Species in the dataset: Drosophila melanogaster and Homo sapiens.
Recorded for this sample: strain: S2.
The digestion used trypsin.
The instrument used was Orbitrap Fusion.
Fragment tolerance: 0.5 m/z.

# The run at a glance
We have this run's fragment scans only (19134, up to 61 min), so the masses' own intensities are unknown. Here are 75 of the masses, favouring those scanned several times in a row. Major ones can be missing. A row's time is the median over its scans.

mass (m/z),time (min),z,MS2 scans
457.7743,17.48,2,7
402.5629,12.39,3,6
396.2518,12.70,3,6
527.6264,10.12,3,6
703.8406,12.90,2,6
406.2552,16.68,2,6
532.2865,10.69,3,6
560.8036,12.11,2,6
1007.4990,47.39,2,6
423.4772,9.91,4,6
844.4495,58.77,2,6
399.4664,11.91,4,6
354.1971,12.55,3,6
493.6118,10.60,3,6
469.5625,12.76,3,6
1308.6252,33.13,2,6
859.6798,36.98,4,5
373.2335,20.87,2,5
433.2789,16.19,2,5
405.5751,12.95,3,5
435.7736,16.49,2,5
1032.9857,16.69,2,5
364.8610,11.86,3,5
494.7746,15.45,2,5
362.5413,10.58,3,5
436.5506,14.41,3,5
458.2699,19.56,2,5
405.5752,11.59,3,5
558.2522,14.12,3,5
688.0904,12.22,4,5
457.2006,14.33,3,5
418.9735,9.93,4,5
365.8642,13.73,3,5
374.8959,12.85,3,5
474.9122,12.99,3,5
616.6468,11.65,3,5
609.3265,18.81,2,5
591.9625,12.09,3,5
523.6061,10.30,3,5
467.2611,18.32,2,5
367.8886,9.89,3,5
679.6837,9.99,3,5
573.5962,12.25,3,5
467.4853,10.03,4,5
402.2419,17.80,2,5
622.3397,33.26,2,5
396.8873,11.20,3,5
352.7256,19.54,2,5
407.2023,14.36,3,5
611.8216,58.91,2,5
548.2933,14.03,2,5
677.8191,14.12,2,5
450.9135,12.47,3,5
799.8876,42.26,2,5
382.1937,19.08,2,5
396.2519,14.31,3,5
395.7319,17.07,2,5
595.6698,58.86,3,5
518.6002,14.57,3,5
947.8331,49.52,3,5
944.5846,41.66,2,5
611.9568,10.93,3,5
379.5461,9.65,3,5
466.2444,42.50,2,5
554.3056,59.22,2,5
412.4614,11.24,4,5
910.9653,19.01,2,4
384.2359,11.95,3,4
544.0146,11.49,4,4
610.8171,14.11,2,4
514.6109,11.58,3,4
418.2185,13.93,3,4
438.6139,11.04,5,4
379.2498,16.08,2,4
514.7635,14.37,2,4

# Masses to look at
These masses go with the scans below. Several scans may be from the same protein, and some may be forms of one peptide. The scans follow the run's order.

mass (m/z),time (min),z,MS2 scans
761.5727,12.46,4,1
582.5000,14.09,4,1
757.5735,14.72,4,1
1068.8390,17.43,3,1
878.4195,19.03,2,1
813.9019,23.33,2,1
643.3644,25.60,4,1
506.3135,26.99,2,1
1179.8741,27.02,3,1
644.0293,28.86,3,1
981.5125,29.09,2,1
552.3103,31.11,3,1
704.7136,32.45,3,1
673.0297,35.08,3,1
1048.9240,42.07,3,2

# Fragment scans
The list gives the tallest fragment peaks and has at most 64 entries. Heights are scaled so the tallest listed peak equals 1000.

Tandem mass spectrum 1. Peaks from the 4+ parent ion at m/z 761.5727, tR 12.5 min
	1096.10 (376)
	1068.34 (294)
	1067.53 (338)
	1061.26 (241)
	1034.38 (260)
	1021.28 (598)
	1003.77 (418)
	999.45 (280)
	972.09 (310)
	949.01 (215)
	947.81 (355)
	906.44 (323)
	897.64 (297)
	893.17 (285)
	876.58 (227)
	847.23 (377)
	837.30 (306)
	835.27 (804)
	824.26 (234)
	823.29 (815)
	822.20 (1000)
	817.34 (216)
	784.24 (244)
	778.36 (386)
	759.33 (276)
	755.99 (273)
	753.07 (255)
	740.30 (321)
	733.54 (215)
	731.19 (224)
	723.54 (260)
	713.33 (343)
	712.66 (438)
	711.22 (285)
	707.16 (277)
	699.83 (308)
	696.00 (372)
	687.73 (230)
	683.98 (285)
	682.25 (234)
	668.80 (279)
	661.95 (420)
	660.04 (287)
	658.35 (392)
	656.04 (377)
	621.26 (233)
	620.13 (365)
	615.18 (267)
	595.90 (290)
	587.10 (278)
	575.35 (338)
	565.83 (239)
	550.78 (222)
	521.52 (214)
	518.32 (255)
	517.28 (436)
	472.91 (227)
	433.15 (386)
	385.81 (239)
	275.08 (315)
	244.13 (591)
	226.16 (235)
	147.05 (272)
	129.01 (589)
Match: DRNYASDAQQTTNHM[+15.9949]NC[+57.0215]NAGGYNAEPK, probability 0.99
Identified fragments:
| m/z | ion |
|---|---|
| 129.01 | y1-18 |
| 147.05 | y1 |
| 244.13 | y2 |
| 275.08 | b4^2+ |
| 575.35 | b10^2+ |
| 620.13 | b5 |
| 707.16 | b6 |
| 713.33 | b18^3+ |
| 733.54 | b13^2+ |
| 755.99 | b20^3+ |
| 778.36 | y7 |
| 817.34 | y8-18 |
| 822.20 | b7 |
| 835.27 | y8 |
| 847.23 | y15^2+ |
| 893.17 | b8 |
| 897.64 | y16^2+ |
| 906.44 | y9 |
| 947.81 | y17^2+ |
| 1021.28 | b9 |

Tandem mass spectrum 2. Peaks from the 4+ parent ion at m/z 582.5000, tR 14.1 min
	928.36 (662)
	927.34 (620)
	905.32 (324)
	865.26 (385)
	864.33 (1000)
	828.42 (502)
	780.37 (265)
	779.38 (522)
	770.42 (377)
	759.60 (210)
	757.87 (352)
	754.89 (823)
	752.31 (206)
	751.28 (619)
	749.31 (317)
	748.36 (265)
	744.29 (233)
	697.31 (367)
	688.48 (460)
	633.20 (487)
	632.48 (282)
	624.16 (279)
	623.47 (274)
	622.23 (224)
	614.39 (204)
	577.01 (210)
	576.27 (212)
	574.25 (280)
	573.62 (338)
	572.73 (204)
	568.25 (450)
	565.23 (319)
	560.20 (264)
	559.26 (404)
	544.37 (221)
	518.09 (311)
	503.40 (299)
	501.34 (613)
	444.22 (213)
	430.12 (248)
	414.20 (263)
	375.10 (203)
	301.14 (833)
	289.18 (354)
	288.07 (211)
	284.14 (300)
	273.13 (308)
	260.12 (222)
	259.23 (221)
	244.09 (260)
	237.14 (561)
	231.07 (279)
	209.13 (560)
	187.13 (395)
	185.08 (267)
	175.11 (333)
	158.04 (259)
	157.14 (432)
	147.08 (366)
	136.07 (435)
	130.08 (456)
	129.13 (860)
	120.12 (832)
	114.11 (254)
Match: AIDDGAEFDEEEEEDDSKRK, probability 0.99
Identified fragments:
| m/z | ion |
|---|---|
| 120.12 | immonium F |
| 129.13 | y1-18 |
| 147.08 | y1 |
| 157.14 | a2 |
| 185.08 | b2 |
| 414.20 | y3-17 |
| 444.22 | a5 |
| 518.09 | y4 |
| 633.20 | y5 or y10^2+ |
| 697.31 | y11^2+ |
| 748.36 | y6 |
| 754.89 | y12^2+ |
| 828.42 | y13^2+ |
| 905.32 | b16^2+ |
| 928.36 | y15^2+ |

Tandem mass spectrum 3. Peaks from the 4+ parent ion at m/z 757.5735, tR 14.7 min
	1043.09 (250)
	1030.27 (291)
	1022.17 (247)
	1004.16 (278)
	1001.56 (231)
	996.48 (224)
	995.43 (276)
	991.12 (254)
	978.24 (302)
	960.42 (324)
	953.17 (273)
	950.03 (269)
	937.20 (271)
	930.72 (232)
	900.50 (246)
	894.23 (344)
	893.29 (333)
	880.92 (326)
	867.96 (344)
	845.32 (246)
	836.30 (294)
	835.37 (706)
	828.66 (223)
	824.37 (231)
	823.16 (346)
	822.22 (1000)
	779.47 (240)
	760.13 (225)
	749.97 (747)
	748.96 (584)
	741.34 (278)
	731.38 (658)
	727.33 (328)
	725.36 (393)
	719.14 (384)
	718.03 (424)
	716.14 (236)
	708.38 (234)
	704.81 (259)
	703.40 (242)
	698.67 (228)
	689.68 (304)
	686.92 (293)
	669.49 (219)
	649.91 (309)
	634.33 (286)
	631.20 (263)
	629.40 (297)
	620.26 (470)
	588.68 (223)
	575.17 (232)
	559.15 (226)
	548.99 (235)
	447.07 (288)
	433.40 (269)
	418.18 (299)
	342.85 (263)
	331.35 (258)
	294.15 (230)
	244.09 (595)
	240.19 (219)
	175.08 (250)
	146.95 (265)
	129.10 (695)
Relative to scan 1, this peptide measures about 16.00 Da lighter. The peaks in common include that scan's b5, b7, b8, b10^2+, y1, y2 and y8.
Match: DRNYASDAQQTTNHMNC[+57.0215]NAGGYNAEPK, probability 0.99
Identified fragments:
| m/z | ion |
|---|---|
| 129.10 | y1-18 |
| 146.95 | y1 |
| 244.09 | y2 |
| 418.18 | y8^2+ |
| 447.07 | b8^2+ |
| 575.17 | b10^2+ |
| 620.26 | b5 |
| 822.22 | b7 |
| 823.16 | b7 M+1 |
| 835.37 | y8 |
| 836.30 | y8 M+1 |
| 893.29 | b8 |
| 1004.16 | y18^2+ or b17^2+ |

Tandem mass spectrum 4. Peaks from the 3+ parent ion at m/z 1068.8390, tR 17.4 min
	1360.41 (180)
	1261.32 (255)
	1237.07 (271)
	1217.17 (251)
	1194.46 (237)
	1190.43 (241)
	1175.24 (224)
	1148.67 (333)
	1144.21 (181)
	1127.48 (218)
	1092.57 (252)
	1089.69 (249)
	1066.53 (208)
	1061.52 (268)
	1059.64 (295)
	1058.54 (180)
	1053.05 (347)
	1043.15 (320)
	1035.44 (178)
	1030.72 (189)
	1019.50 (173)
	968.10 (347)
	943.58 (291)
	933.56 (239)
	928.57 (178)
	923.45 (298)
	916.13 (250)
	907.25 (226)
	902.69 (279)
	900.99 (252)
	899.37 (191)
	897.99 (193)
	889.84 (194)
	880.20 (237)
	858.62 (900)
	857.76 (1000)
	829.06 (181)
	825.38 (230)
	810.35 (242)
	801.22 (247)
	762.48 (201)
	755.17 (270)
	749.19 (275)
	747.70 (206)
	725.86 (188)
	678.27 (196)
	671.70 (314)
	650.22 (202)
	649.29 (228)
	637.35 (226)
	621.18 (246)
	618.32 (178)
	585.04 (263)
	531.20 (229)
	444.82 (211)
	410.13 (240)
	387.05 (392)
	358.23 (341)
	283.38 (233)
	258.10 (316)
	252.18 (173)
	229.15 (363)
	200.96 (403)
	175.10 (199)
Match: VEEQPTATEDATDKAQATGNDEDAKDLITK, probability 0.90
Identified fragments:
| m/z | ion |
|---|---|
| 200.96 | a2 |
| 229.15 | b2 |
| 358.23 | b3 |
| 755.17 | b7 |
| 810.35 | y15^2+ |
| 857.76 | b16^2+ |
| 907.25 | y26^3+ |
| 1053.05 | y20^2+ |
| 1175.24 | y22^2+ |
| 1261.32 | y24^2+ or y11 |
| 1360.41 | y26^2+ |

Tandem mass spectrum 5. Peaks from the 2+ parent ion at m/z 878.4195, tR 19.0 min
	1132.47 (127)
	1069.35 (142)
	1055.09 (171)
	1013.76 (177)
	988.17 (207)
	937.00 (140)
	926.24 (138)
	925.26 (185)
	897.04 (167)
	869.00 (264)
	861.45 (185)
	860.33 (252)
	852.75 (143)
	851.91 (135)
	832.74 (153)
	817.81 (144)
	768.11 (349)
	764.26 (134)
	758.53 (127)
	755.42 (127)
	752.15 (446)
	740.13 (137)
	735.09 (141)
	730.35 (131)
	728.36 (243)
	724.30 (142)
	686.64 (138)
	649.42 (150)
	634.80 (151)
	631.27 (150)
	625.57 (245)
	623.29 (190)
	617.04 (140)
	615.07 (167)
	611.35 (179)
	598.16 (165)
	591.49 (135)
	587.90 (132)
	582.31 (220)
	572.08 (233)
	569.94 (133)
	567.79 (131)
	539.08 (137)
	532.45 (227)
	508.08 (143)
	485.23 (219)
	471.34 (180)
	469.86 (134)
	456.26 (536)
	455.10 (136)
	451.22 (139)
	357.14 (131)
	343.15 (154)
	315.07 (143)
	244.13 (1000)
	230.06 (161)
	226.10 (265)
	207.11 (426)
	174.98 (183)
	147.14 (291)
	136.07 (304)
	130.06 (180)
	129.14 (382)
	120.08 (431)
Match: GQDHC[+57.0215]GIESSISAGLPK, probability 0.99
Identified fragments:
| m/z | ion |
|---|---|
| 129.14 | y1-18 |
| 147.14 | y1 |
| 226.10 | y2-18 |
| 244.13 | y2 |
| 357.14 | y3 |
| 485.23 | y5 |
| 572.08 | y6 |
| 598.16 | b5 |
| 728.36 | y14^2+ |
| 740.13 | a7 |
| 768.11 | b7 |
| 897.04 | b8 |

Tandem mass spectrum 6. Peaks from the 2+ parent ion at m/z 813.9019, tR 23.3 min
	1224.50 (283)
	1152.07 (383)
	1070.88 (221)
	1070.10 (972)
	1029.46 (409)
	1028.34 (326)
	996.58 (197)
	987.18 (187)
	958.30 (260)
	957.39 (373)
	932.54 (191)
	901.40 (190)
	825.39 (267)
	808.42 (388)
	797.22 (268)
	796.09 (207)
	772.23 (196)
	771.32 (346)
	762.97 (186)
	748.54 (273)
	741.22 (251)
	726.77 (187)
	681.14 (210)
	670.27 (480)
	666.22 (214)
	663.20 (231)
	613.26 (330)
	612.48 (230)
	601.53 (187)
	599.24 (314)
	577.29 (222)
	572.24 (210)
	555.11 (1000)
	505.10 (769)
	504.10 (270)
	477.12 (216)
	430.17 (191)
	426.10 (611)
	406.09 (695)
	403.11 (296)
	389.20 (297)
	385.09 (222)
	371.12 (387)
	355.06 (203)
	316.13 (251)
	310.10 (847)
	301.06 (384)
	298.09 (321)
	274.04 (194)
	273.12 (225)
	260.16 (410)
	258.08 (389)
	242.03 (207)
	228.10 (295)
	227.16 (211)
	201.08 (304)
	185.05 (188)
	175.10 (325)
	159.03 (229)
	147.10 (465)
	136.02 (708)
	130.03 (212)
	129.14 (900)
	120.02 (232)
Match: MPSSPVAWTAPTPER, probability 0.99
Identified fragments:
| m/z | ion |
|---|---|
| 159.03 | immonium W |
| 175.10 | y1 |
| 201.08 | a2 |
| 298.09 | b3-18 |
| 316.13 | b3 |
| 385.09 | b4-18 |
| 403.11 | b4 |
| 599.24 | y5 or b6 |
| 613.26 | y11^2+ |
| 670.27 | y6 or b7 |
| 748.54 | y14^2+ |
| 771.32 | y7 |
| 772.23 | y7 M+1 |
| 957.39 | y8 |
| 958.30 | y8 M+1 |
| 1028.34 | y9 or b10 |
| 1224.50 | y11 |

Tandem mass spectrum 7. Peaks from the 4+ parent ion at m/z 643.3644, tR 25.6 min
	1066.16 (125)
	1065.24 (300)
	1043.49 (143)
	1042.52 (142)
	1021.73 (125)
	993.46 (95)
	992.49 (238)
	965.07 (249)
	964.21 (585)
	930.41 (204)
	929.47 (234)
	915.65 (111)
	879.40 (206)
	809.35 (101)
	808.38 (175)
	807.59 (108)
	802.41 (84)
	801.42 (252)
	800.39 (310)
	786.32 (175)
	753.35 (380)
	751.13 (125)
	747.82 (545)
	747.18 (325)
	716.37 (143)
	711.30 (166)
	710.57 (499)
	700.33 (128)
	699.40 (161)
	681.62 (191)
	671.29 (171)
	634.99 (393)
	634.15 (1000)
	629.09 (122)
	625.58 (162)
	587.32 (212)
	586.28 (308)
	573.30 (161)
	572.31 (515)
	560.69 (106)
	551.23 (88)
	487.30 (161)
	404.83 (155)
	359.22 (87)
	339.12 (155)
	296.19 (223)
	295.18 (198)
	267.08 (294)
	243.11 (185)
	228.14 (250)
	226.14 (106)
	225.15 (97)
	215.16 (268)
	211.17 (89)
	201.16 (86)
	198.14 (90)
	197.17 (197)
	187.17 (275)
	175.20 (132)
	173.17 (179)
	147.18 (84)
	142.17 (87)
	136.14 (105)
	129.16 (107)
Match: LTVQSDPSEIGRPLAVVHVPSLGAK, probability 0.99
Identified fragments:
| m/z | ion |
|---|---|
| 147.18 | y1 |
| 187.17 | a2 |
| 197.17 | b2-18 |
| 201.16 | y2-17 |
| 215.16 | b2 |
| 296.19 | b3-18 |
| 404.83 | y8^2+ |
| 572.31 | y6 |
| 573.30 | y6 M+1 |
| 634.15 | b18^3+ |
| 671.29 | y7 |
| 710.57 | y21^3+ |
| 747.82 | b14^2+ |
| 751.13 | y15^2+ |
| 753.35 | y22^3+ |
| 786.32 | y23^3+ |
| 807.59 | y16^2+ |
| 808.38 | y8 |
| 809.35 | y8 M+1 |
| 915.65 | y18^2+ |
| 964.21 | y19^2+ |
| 1021.73 | y20^2+ |
| 1065.24 | y21^2+ |

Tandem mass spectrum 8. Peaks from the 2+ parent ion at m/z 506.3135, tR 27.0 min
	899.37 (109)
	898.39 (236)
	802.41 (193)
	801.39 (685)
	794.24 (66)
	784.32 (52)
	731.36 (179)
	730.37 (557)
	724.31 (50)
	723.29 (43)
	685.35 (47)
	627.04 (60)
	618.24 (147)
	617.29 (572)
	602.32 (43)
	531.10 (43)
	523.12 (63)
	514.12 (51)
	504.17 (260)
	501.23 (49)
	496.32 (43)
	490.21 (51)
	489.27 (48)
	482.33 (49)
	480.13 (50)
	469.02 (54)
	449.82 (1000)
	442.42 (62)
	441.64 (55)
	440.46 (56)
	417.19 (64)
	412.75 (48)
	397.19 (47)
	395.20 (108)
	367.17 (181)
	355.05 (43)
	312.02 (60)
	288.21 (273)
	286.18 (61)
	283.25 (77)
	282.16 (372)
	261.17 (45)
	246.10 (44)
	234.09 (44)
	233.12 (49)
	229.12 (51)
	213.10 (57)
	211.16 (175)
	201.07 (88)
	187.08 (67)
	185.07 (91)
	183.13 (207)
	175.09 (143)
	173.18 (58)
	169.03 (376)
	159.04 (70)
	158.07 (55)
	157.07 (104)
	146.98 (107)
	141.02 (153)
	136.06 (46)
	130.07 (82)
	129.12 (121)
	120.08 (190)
Match: LPALLSELR, probability 0.99
Identified fragments:
| m/z | ion |
|---|---|
| 157.07 | y1-18 |
| 175.09 | y1 |
| 183.13 | a2 |
| 211.16 | b2 |
| 282.16 | b3 |
| 288.21 | y2 |
| 367.17 | a4 |
| 395.20 | b4 |
| 417.19 | y3 |
| 449.82 | y8^2+ |
| 490.21 | b5-18 |
| 504.17 | y4 |
| 617.29 | y5 |
| 618.24 | y5 M+1 |
| 724.31 | b7 |
| 730.37 | y6 |
| 731.36 | y6 M+1 |
| 784.32 | y7-17 |
| 801.39 | y7 |
| 802.41 | y7 M+1 |
| 898.39 | y8 |
| 899.37 | y8 M+1 |

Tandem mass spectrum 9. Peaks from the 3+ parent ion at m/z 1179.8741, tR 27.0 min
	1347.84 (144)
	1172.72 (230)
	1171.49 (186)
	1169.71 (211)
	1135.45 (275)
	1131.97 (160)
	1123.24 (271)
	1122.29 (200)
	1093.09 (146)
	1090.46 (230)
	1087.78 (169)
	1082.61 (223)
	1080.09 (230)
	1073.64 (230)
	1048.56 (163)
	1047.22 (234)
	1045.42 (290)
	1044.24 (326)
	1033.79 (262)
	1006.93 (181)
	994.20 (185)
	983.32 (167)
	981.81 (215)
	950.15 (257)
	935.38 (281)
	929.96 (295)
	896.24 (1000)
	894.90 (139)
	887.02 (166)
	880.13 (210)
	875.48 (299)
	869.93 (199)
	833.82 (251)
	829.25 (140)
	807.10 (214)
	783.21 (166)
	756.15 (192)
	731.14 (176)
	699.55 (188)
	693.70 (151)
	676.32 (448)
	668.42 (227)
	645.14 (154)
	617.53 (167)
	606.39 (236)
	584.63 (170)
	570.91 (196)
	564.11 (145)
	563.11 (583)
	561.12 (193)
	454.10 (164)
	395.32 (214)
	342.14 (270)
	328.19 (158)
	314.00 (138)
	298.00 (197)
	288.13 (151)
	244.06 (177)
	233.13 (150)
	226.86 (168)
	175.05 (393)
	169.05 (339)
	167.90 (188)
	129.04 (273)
Match: LIDKPTPQQN[+0.9840]GQEPAEPEDGGDVWQMIC[+57.0215]NNR, probability 0.65 or LIDKPTPQQNGQEPAEPEDGGDVWQMIC[+57.0215]NNR as its M+1 isotope, probability 0.15 or LIDKPTPQQNGQ[+0.9840]EPAEPEDGGDVWQMIC[+57.0215]NNR, probability 0.05 or something else, probability 0.15
Identified fragments (first sequence):
| m/z | ion |
|---|---|
| 175.05 | y1 |
| 342.14 | b3 |
| 563.11 | y4 |
| 564.11 | y4 M+1 |
| 668.42 | b6 or y10^2+ |
| 676.32 | y5 |
| 875.48 | b8-18 |
| 887.02 | y15-18^2+ |
| 896.24 | y15^2+ |
| 935.38 | y7 |
| 1044.24 | y18^2+ |
| 1073.64 | b20^2+ |
| 1093.09 | b21-18^2+ |

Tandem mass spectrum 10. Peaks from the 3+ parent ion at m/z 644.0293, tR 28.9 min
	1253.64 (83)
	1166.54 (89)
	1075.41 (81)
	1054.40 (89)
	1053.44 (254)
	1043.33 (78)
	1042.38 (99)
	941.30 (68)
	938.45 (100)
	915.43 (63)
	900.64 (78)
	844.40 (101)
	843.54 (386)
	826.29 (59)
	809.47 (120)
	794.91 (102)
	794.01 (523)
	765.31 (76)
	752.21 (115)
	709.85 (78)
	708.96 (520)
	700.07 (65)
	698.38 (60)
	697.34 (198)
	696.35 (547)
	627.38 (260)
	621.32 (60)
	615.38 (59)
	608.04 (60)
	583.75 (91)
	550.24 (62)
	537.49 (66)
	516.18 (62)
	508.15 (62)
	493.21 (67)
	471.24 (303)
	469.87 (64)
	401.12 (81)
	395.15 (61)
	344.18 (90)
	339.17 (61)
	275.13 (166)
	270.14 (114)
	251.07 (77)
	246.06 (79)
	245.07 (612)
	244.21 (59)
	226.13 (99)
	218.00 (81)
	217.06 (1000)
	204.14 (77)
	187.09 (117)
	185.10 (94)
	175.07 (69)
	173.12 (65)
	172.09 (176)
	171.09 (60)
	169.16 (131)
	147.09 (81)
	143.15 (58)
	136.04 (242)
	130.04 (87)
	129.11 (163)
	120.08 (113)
Match: MLVGIYSLDELPKPVAGK, probability 0.99
Identified fragments:
| m/z | ion |
|---|---|
| 136.04 | immonium Y |
| 147.09 | y1 |
| 187.09 | y2-17 |
| 204.14 | y2 |
| 217.06 | a2 |
| 245.07 | b2 |
| 275.13 | y3 |
| 344.18 | b3 |
| 401.12 | b4 |
| 469.87 | y9^2+ |
| 471.24 | y5 |
| 583.75 | y11^2+ |
| 627.38 | y12^2+ |
| 696.35 | y7 |
| 697.34 | y7 M+1 |
| 708.96 | y13^2+ |
| 765.31 | y14^2+ |
| 794.01 | y15^2+ |
| 809.47 | y8 |
| 843.54 | y16^2+ |
| 938.45 | y9 |
| 1053.44 | y10 |
| 1054.40 | y10 M+1 |
| 1166.54 | y11 |
| 1253.64 | y12 |

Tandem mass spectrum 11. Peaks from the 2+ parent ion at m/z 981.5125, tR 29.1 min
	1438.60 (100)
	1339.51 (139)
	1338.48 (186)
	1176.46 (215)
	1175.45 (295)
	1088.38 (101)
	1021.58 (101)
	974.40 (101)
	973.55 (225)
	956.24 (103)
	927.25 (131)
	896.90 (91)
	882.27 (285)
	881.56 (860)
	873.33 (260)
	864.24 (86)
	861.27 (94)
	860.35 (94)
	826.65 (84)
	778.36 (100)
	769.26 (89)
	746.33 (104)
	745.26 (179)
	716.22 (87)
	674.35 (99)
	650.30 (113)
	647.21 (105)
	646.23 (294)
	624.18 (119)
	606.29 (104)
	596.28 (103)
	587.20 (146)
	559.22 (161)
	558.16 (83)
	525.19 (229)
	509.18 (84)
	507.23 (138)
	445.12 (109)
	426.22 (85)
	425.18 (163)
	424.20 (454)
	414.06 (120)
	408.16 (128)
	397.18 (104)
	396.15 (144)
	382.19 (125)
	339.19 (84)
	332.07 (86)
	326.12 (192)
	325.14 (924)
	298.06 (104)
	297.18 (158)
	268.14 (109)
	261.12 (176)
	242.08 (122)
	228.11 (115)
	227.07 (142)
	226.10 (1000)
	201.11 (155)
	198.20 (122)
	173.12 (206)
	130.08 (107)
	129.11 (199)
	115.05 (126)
Match: SLPQVVYSDIDVSNLANK, probability 0.99
Identified fragments:
| m/z | ion |
|---|---|
| 129.11 | y1-18 |
| 173.12 | a2 |
| 201.11 | b2 |
| 261.12 | y2 |
| 332.07 | y3 |
| 408.16 | b4-18 |
| 445.12 | y4 |
| 507.23 | b5-18 |
| 525.19 | b5 |
| 559.22 | y5 |
| 596.28 | a6 |
| 606.29 | b6-18 |
| 624.18 | b6 |
| 646.23 | y6 |
| 647.21 | y6 M+1 |
| 745.26 | y7 |
| 746.33 | y7 M+1 |
| 769.26 | b7-18 |
| 860.35 | y8 |
| 881.56 | y16^2+ |
| 973.55 | y9 |
| 974.40 | y9 M+1 |
| 1088.38 | y10 |
| 1175.45 | y11 |
| 1176.46 | y11 M+1 |
| 1338.48 | y12 |
| 1339.51 | y12 M+1 |

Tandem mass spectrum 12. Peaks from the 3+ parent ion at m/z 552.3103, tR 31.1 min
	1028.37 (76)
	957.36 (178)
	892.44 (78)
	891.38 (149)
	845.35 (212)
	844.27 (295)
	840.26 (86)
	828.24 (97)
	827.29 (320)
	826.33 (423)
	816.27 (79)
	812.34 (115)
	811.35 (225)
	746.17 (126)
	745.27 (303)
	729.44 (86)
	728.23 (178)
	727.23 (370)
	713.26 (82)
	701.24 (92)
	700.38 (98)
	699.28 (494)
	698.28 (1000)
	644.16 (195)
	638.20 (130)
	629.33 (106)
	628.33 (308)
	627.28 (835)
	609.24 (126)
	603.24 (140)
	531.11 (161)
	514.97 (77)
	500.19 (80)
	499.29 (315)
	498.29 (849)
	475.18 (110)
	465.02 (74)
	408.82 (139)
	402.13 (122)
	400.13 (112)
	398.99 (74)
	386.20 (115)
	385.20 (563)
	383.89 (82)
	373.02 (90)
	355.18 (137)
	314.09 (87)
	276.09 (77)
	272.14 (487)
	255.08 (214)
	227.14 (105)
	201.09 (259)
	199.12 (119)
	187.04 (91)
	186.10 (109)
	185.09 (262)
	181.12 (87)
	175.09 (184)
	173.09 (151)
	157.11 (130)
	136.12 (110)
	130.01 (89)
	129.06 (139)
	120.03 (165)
Match: TYHELTVLAELLPR, probability 0.99
Identified fragments:
| m/z | ion |
|---|---|
| 136.12 | immonium Y |
| 175.09 | y1 |
| 255.08 | y2-17 |
| 272.14 | y2 |
| 373.02 | b6^2+ |
| 385.20 | y3 |
| 386.20 | y3 M+1 |
| 402.13 | b3 |
| 498.29 | y4 |
| 499.29 | y4 M+1 |
| 514.97 | b9^2+ |
| 531.11 | b4 |
| 609.24 | y5-18 |
| 627.28 | y5 |
| 628.33 | y5 M+1 |
| 644.16 | b5 |
| 698.28 | y6 |
| 699.28 | y6 M+1 |
| 727.23 | b6-18 |
| 728.23 | b6-18 M+1 |
| 745.27 | b6 |
| 746.17 | b6 M+1 |
| 811.35 | y7 |
| 812.34 | y7 M+1 |
| 826.33 | b7-18 |
| 844.27 | b7 |
| 957.36 | b8 |
| 1028.37 | b9 |

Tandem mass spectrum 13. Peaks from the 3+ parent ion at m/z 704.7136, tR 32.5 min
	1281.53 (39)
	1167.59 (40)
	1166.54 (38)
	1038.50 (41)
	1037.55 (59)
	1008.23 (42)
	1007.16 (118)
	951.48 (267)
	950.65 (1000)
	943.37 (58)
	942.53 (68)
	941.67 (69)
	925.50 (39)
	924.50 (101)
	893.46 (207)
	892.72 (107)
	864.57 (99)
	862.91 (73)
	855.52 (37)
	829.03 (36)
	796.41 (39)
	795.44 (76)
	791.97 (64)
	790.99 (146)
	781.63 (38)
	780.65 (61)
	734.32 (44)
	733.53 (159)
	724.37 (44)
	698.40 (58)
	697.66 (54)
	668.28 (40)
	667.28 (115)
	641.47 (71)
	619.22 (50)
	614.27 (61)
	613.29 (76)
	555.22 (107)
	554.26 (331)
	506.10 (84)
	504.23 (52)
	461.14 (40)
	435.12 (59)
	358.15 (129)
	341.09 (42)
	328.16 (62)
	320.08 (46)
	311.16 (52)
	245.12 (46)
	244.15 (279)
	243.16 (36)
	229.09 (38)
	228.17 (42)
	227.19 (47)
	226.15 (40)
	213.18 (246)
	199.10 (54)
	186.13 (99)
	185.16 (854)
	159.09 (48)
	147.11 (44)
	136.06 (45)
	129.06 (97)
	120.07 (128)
Match: VIDGFDALDELEKLPVNPK, probability 0.99
Identified fragments:
| m/z | ion |
|---|---|
| 120.07 | immonium F |
| 129.06 | y1-18 |
| 147.11 | y1 |
| 185.16 | a2 |
| 213.18 | b2 |
| 226.15 | y2-18 |
| 244.15 | y2 |
| 328.16 | b3 |
| 341.09 | y3-17 |
| 358.15 | y3 |
| 504.23 | a5 |
| 554.26 | y5 |
| 555.22 | y5 M+1 |
| 619.22 | a6 |
| 641.47 | y11^2+ |
| 667.28 | y6 |
| 668.28 | y6 M+1 |
| 724.37 | y13-18^2+ |
| 733.53 | y13^2+ |
| 790.99 | y14^2+ |
| 795.44 | y7 |
| 796.41 | y7 M+1 |
| 864.57 | y15^2+ |
| 893.46 | y16^2+ |
| 924.50 | y8 |
| 925.50 | y8 M+1 |
| 950.65 | y17^2+ |
| 1007.16 | y18^2+ |
| 1037.55 | y9 |
| 1038.50 | y9 M+1 |
| 1166.54 | y10 |
| 1281.53 | y11 |

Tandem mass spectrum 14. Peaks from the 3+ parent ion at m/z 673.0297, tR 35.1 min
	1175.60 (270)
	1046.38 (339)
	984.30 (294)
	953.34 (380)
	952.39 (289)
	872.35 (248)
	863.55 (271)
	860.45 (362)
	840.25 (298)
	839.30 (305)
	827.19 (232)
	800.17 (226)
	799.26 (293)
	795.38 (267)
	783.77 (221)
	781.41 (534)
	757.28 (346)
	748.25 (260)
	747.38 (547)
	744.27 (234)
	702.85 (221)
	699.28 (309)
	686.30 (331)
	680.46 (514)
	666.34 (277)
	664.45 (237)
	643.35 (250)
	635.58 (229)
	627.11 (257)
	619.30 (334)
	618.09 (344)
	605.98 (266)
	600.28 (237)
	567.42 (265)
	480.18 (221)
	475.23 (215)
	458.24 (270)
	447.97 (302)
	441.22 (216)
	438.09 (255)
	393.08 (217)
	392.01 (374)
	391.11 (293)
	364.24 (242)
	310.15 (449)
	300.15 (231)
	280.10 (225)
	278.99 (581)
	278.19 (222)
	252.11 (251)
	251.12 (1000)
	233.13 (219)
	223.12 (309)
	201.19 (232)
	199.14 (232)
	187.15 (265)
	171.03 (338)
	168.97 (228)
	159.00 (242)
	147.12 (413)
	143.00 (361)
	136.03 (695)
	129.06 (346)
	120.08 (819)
Match: HNEVFATLAYNAIDLVVK, probability 0.90
Identified fragments:
| m/z | ion |
|---|---|
| 120.08 | immonium F |
| 129.06 | y1-18 |
| 136.03 | immonium Y |
| 147.12 | y1 |
| 441.22 | y4-17 |
| 458.24 | y4 |
| 480.18 | b4 |
| 627.11 | b5 |
| 666.34 | b12^2+ |
| 686.30 | y6 |
| 757.28 | y7 |
| 799.26 | b7 |

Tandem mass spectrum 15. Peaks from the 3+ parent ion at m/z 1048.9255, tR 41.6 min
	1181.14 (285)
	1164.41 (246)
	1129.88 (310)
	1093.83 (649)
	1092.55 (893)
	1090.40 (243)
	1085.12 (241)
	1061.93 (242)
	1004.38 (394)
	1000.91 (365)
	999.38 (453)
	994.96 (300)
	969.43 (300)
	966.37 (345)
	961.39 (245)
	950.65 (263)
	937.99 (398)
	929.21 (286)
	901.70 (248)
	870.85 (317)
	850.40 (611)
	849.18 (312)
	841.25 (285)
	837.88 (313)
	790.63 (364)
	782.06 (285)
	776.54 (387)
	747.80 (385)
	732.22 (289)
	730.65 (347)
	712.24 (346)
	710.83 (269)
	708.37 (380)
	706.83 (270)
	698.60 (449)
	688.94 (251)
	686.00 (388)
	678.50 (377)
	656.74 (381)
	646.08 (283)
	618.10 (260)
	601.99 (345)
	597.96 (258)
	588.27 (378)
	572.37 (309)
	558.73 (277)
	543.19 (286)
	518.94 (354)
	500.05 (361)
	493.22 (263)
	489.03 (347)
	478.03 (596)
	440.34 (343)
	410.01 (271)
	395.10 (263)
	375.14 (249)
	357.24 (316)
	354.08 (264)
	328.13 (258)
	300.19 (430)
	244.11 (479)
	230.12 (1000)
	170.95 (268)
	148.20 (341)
Match: unassigned

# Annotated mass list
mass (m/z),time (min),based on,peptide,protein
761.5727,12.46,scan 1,DRNYASDAQQTTNHM[+15.9949]NC[+57.0215]NAGGYNAEPK,ana2
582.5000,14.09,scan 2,AIDDGAEFDEEEEEDDSKRK,brm
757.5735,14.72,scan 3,DRNYASDAQQTTNHMNC[+57.0215]NAGGYNAEPK,ana2
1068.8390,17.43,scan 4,VEEQPTATEDATDKAQATGNDEDAKDLITK,brm
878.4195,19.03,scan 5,GQDHC[+57.0215]GIESSISAGLPK,CtsB
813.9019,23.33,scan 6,MPSSPVAWTAPTPER,Usp10
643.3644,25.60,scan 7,LTVQSDPSEIGRPLAVVHVPSLGAK,MED14
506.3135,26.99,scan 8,LPALLSELR,MED14
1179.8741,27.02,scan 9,LIDKPTPQQN[+0.9840]GQEPAEPEDGGDVWQMIC[+57.0215]NNR (modification uncertain),Usp10
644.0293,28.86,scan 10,MLVGIYSLDELPKPVAGK,Exo70
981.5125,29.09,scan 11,SLPQVVYSDIDVSNLANK,ana2
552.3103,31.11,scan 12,TYHELTVLAELLPR,MED14
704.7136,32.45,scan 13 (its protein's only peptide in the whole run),VIDGFDALDELEKLPVNPK,Peptidyl-prolyl cis-trans isomerase (B6IDS9) (rests on one peptide)
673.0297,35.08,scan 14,HNEVFATLAYNAIDLVVK,Exo70
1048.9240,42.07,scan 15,unassigned,-

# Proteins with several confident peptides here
- Scans 1, 3 and 11: 2 peptides of Anastral spindle 2, isoform B (ana2, A0A0B4LFU9). These scans cover residues 114-140 and 177-194 of its 419 residues.
- Scans 2 and 4: 2 peptides of ATP-dependent helicase brm (brm, P25439). These scans cover residues 706-735 and 1377-1396 of its 1638 residues.
- Scans 6 and 9: 2 peptides of ubiquitinyl hydrolase 1 (Usp10, Q9W0L7). These scans cover residues 815-829 and 1248-1278 of its 1517 residues.
- Scans 7, 8 and 12: 3 peptides of Mediator of RNA polymerase II transcription subunit 14 (MED14, Q9W0P8). These scans cover residues 48-61, 338-362 and 472-480 of its 1553 residues.
- Scans 10 and 14: 2 peptides of Exocyst complex component 7 (Exo70, Q9VSJ8). These scans cover residues 340-357 and 584-601 of its 693 residues.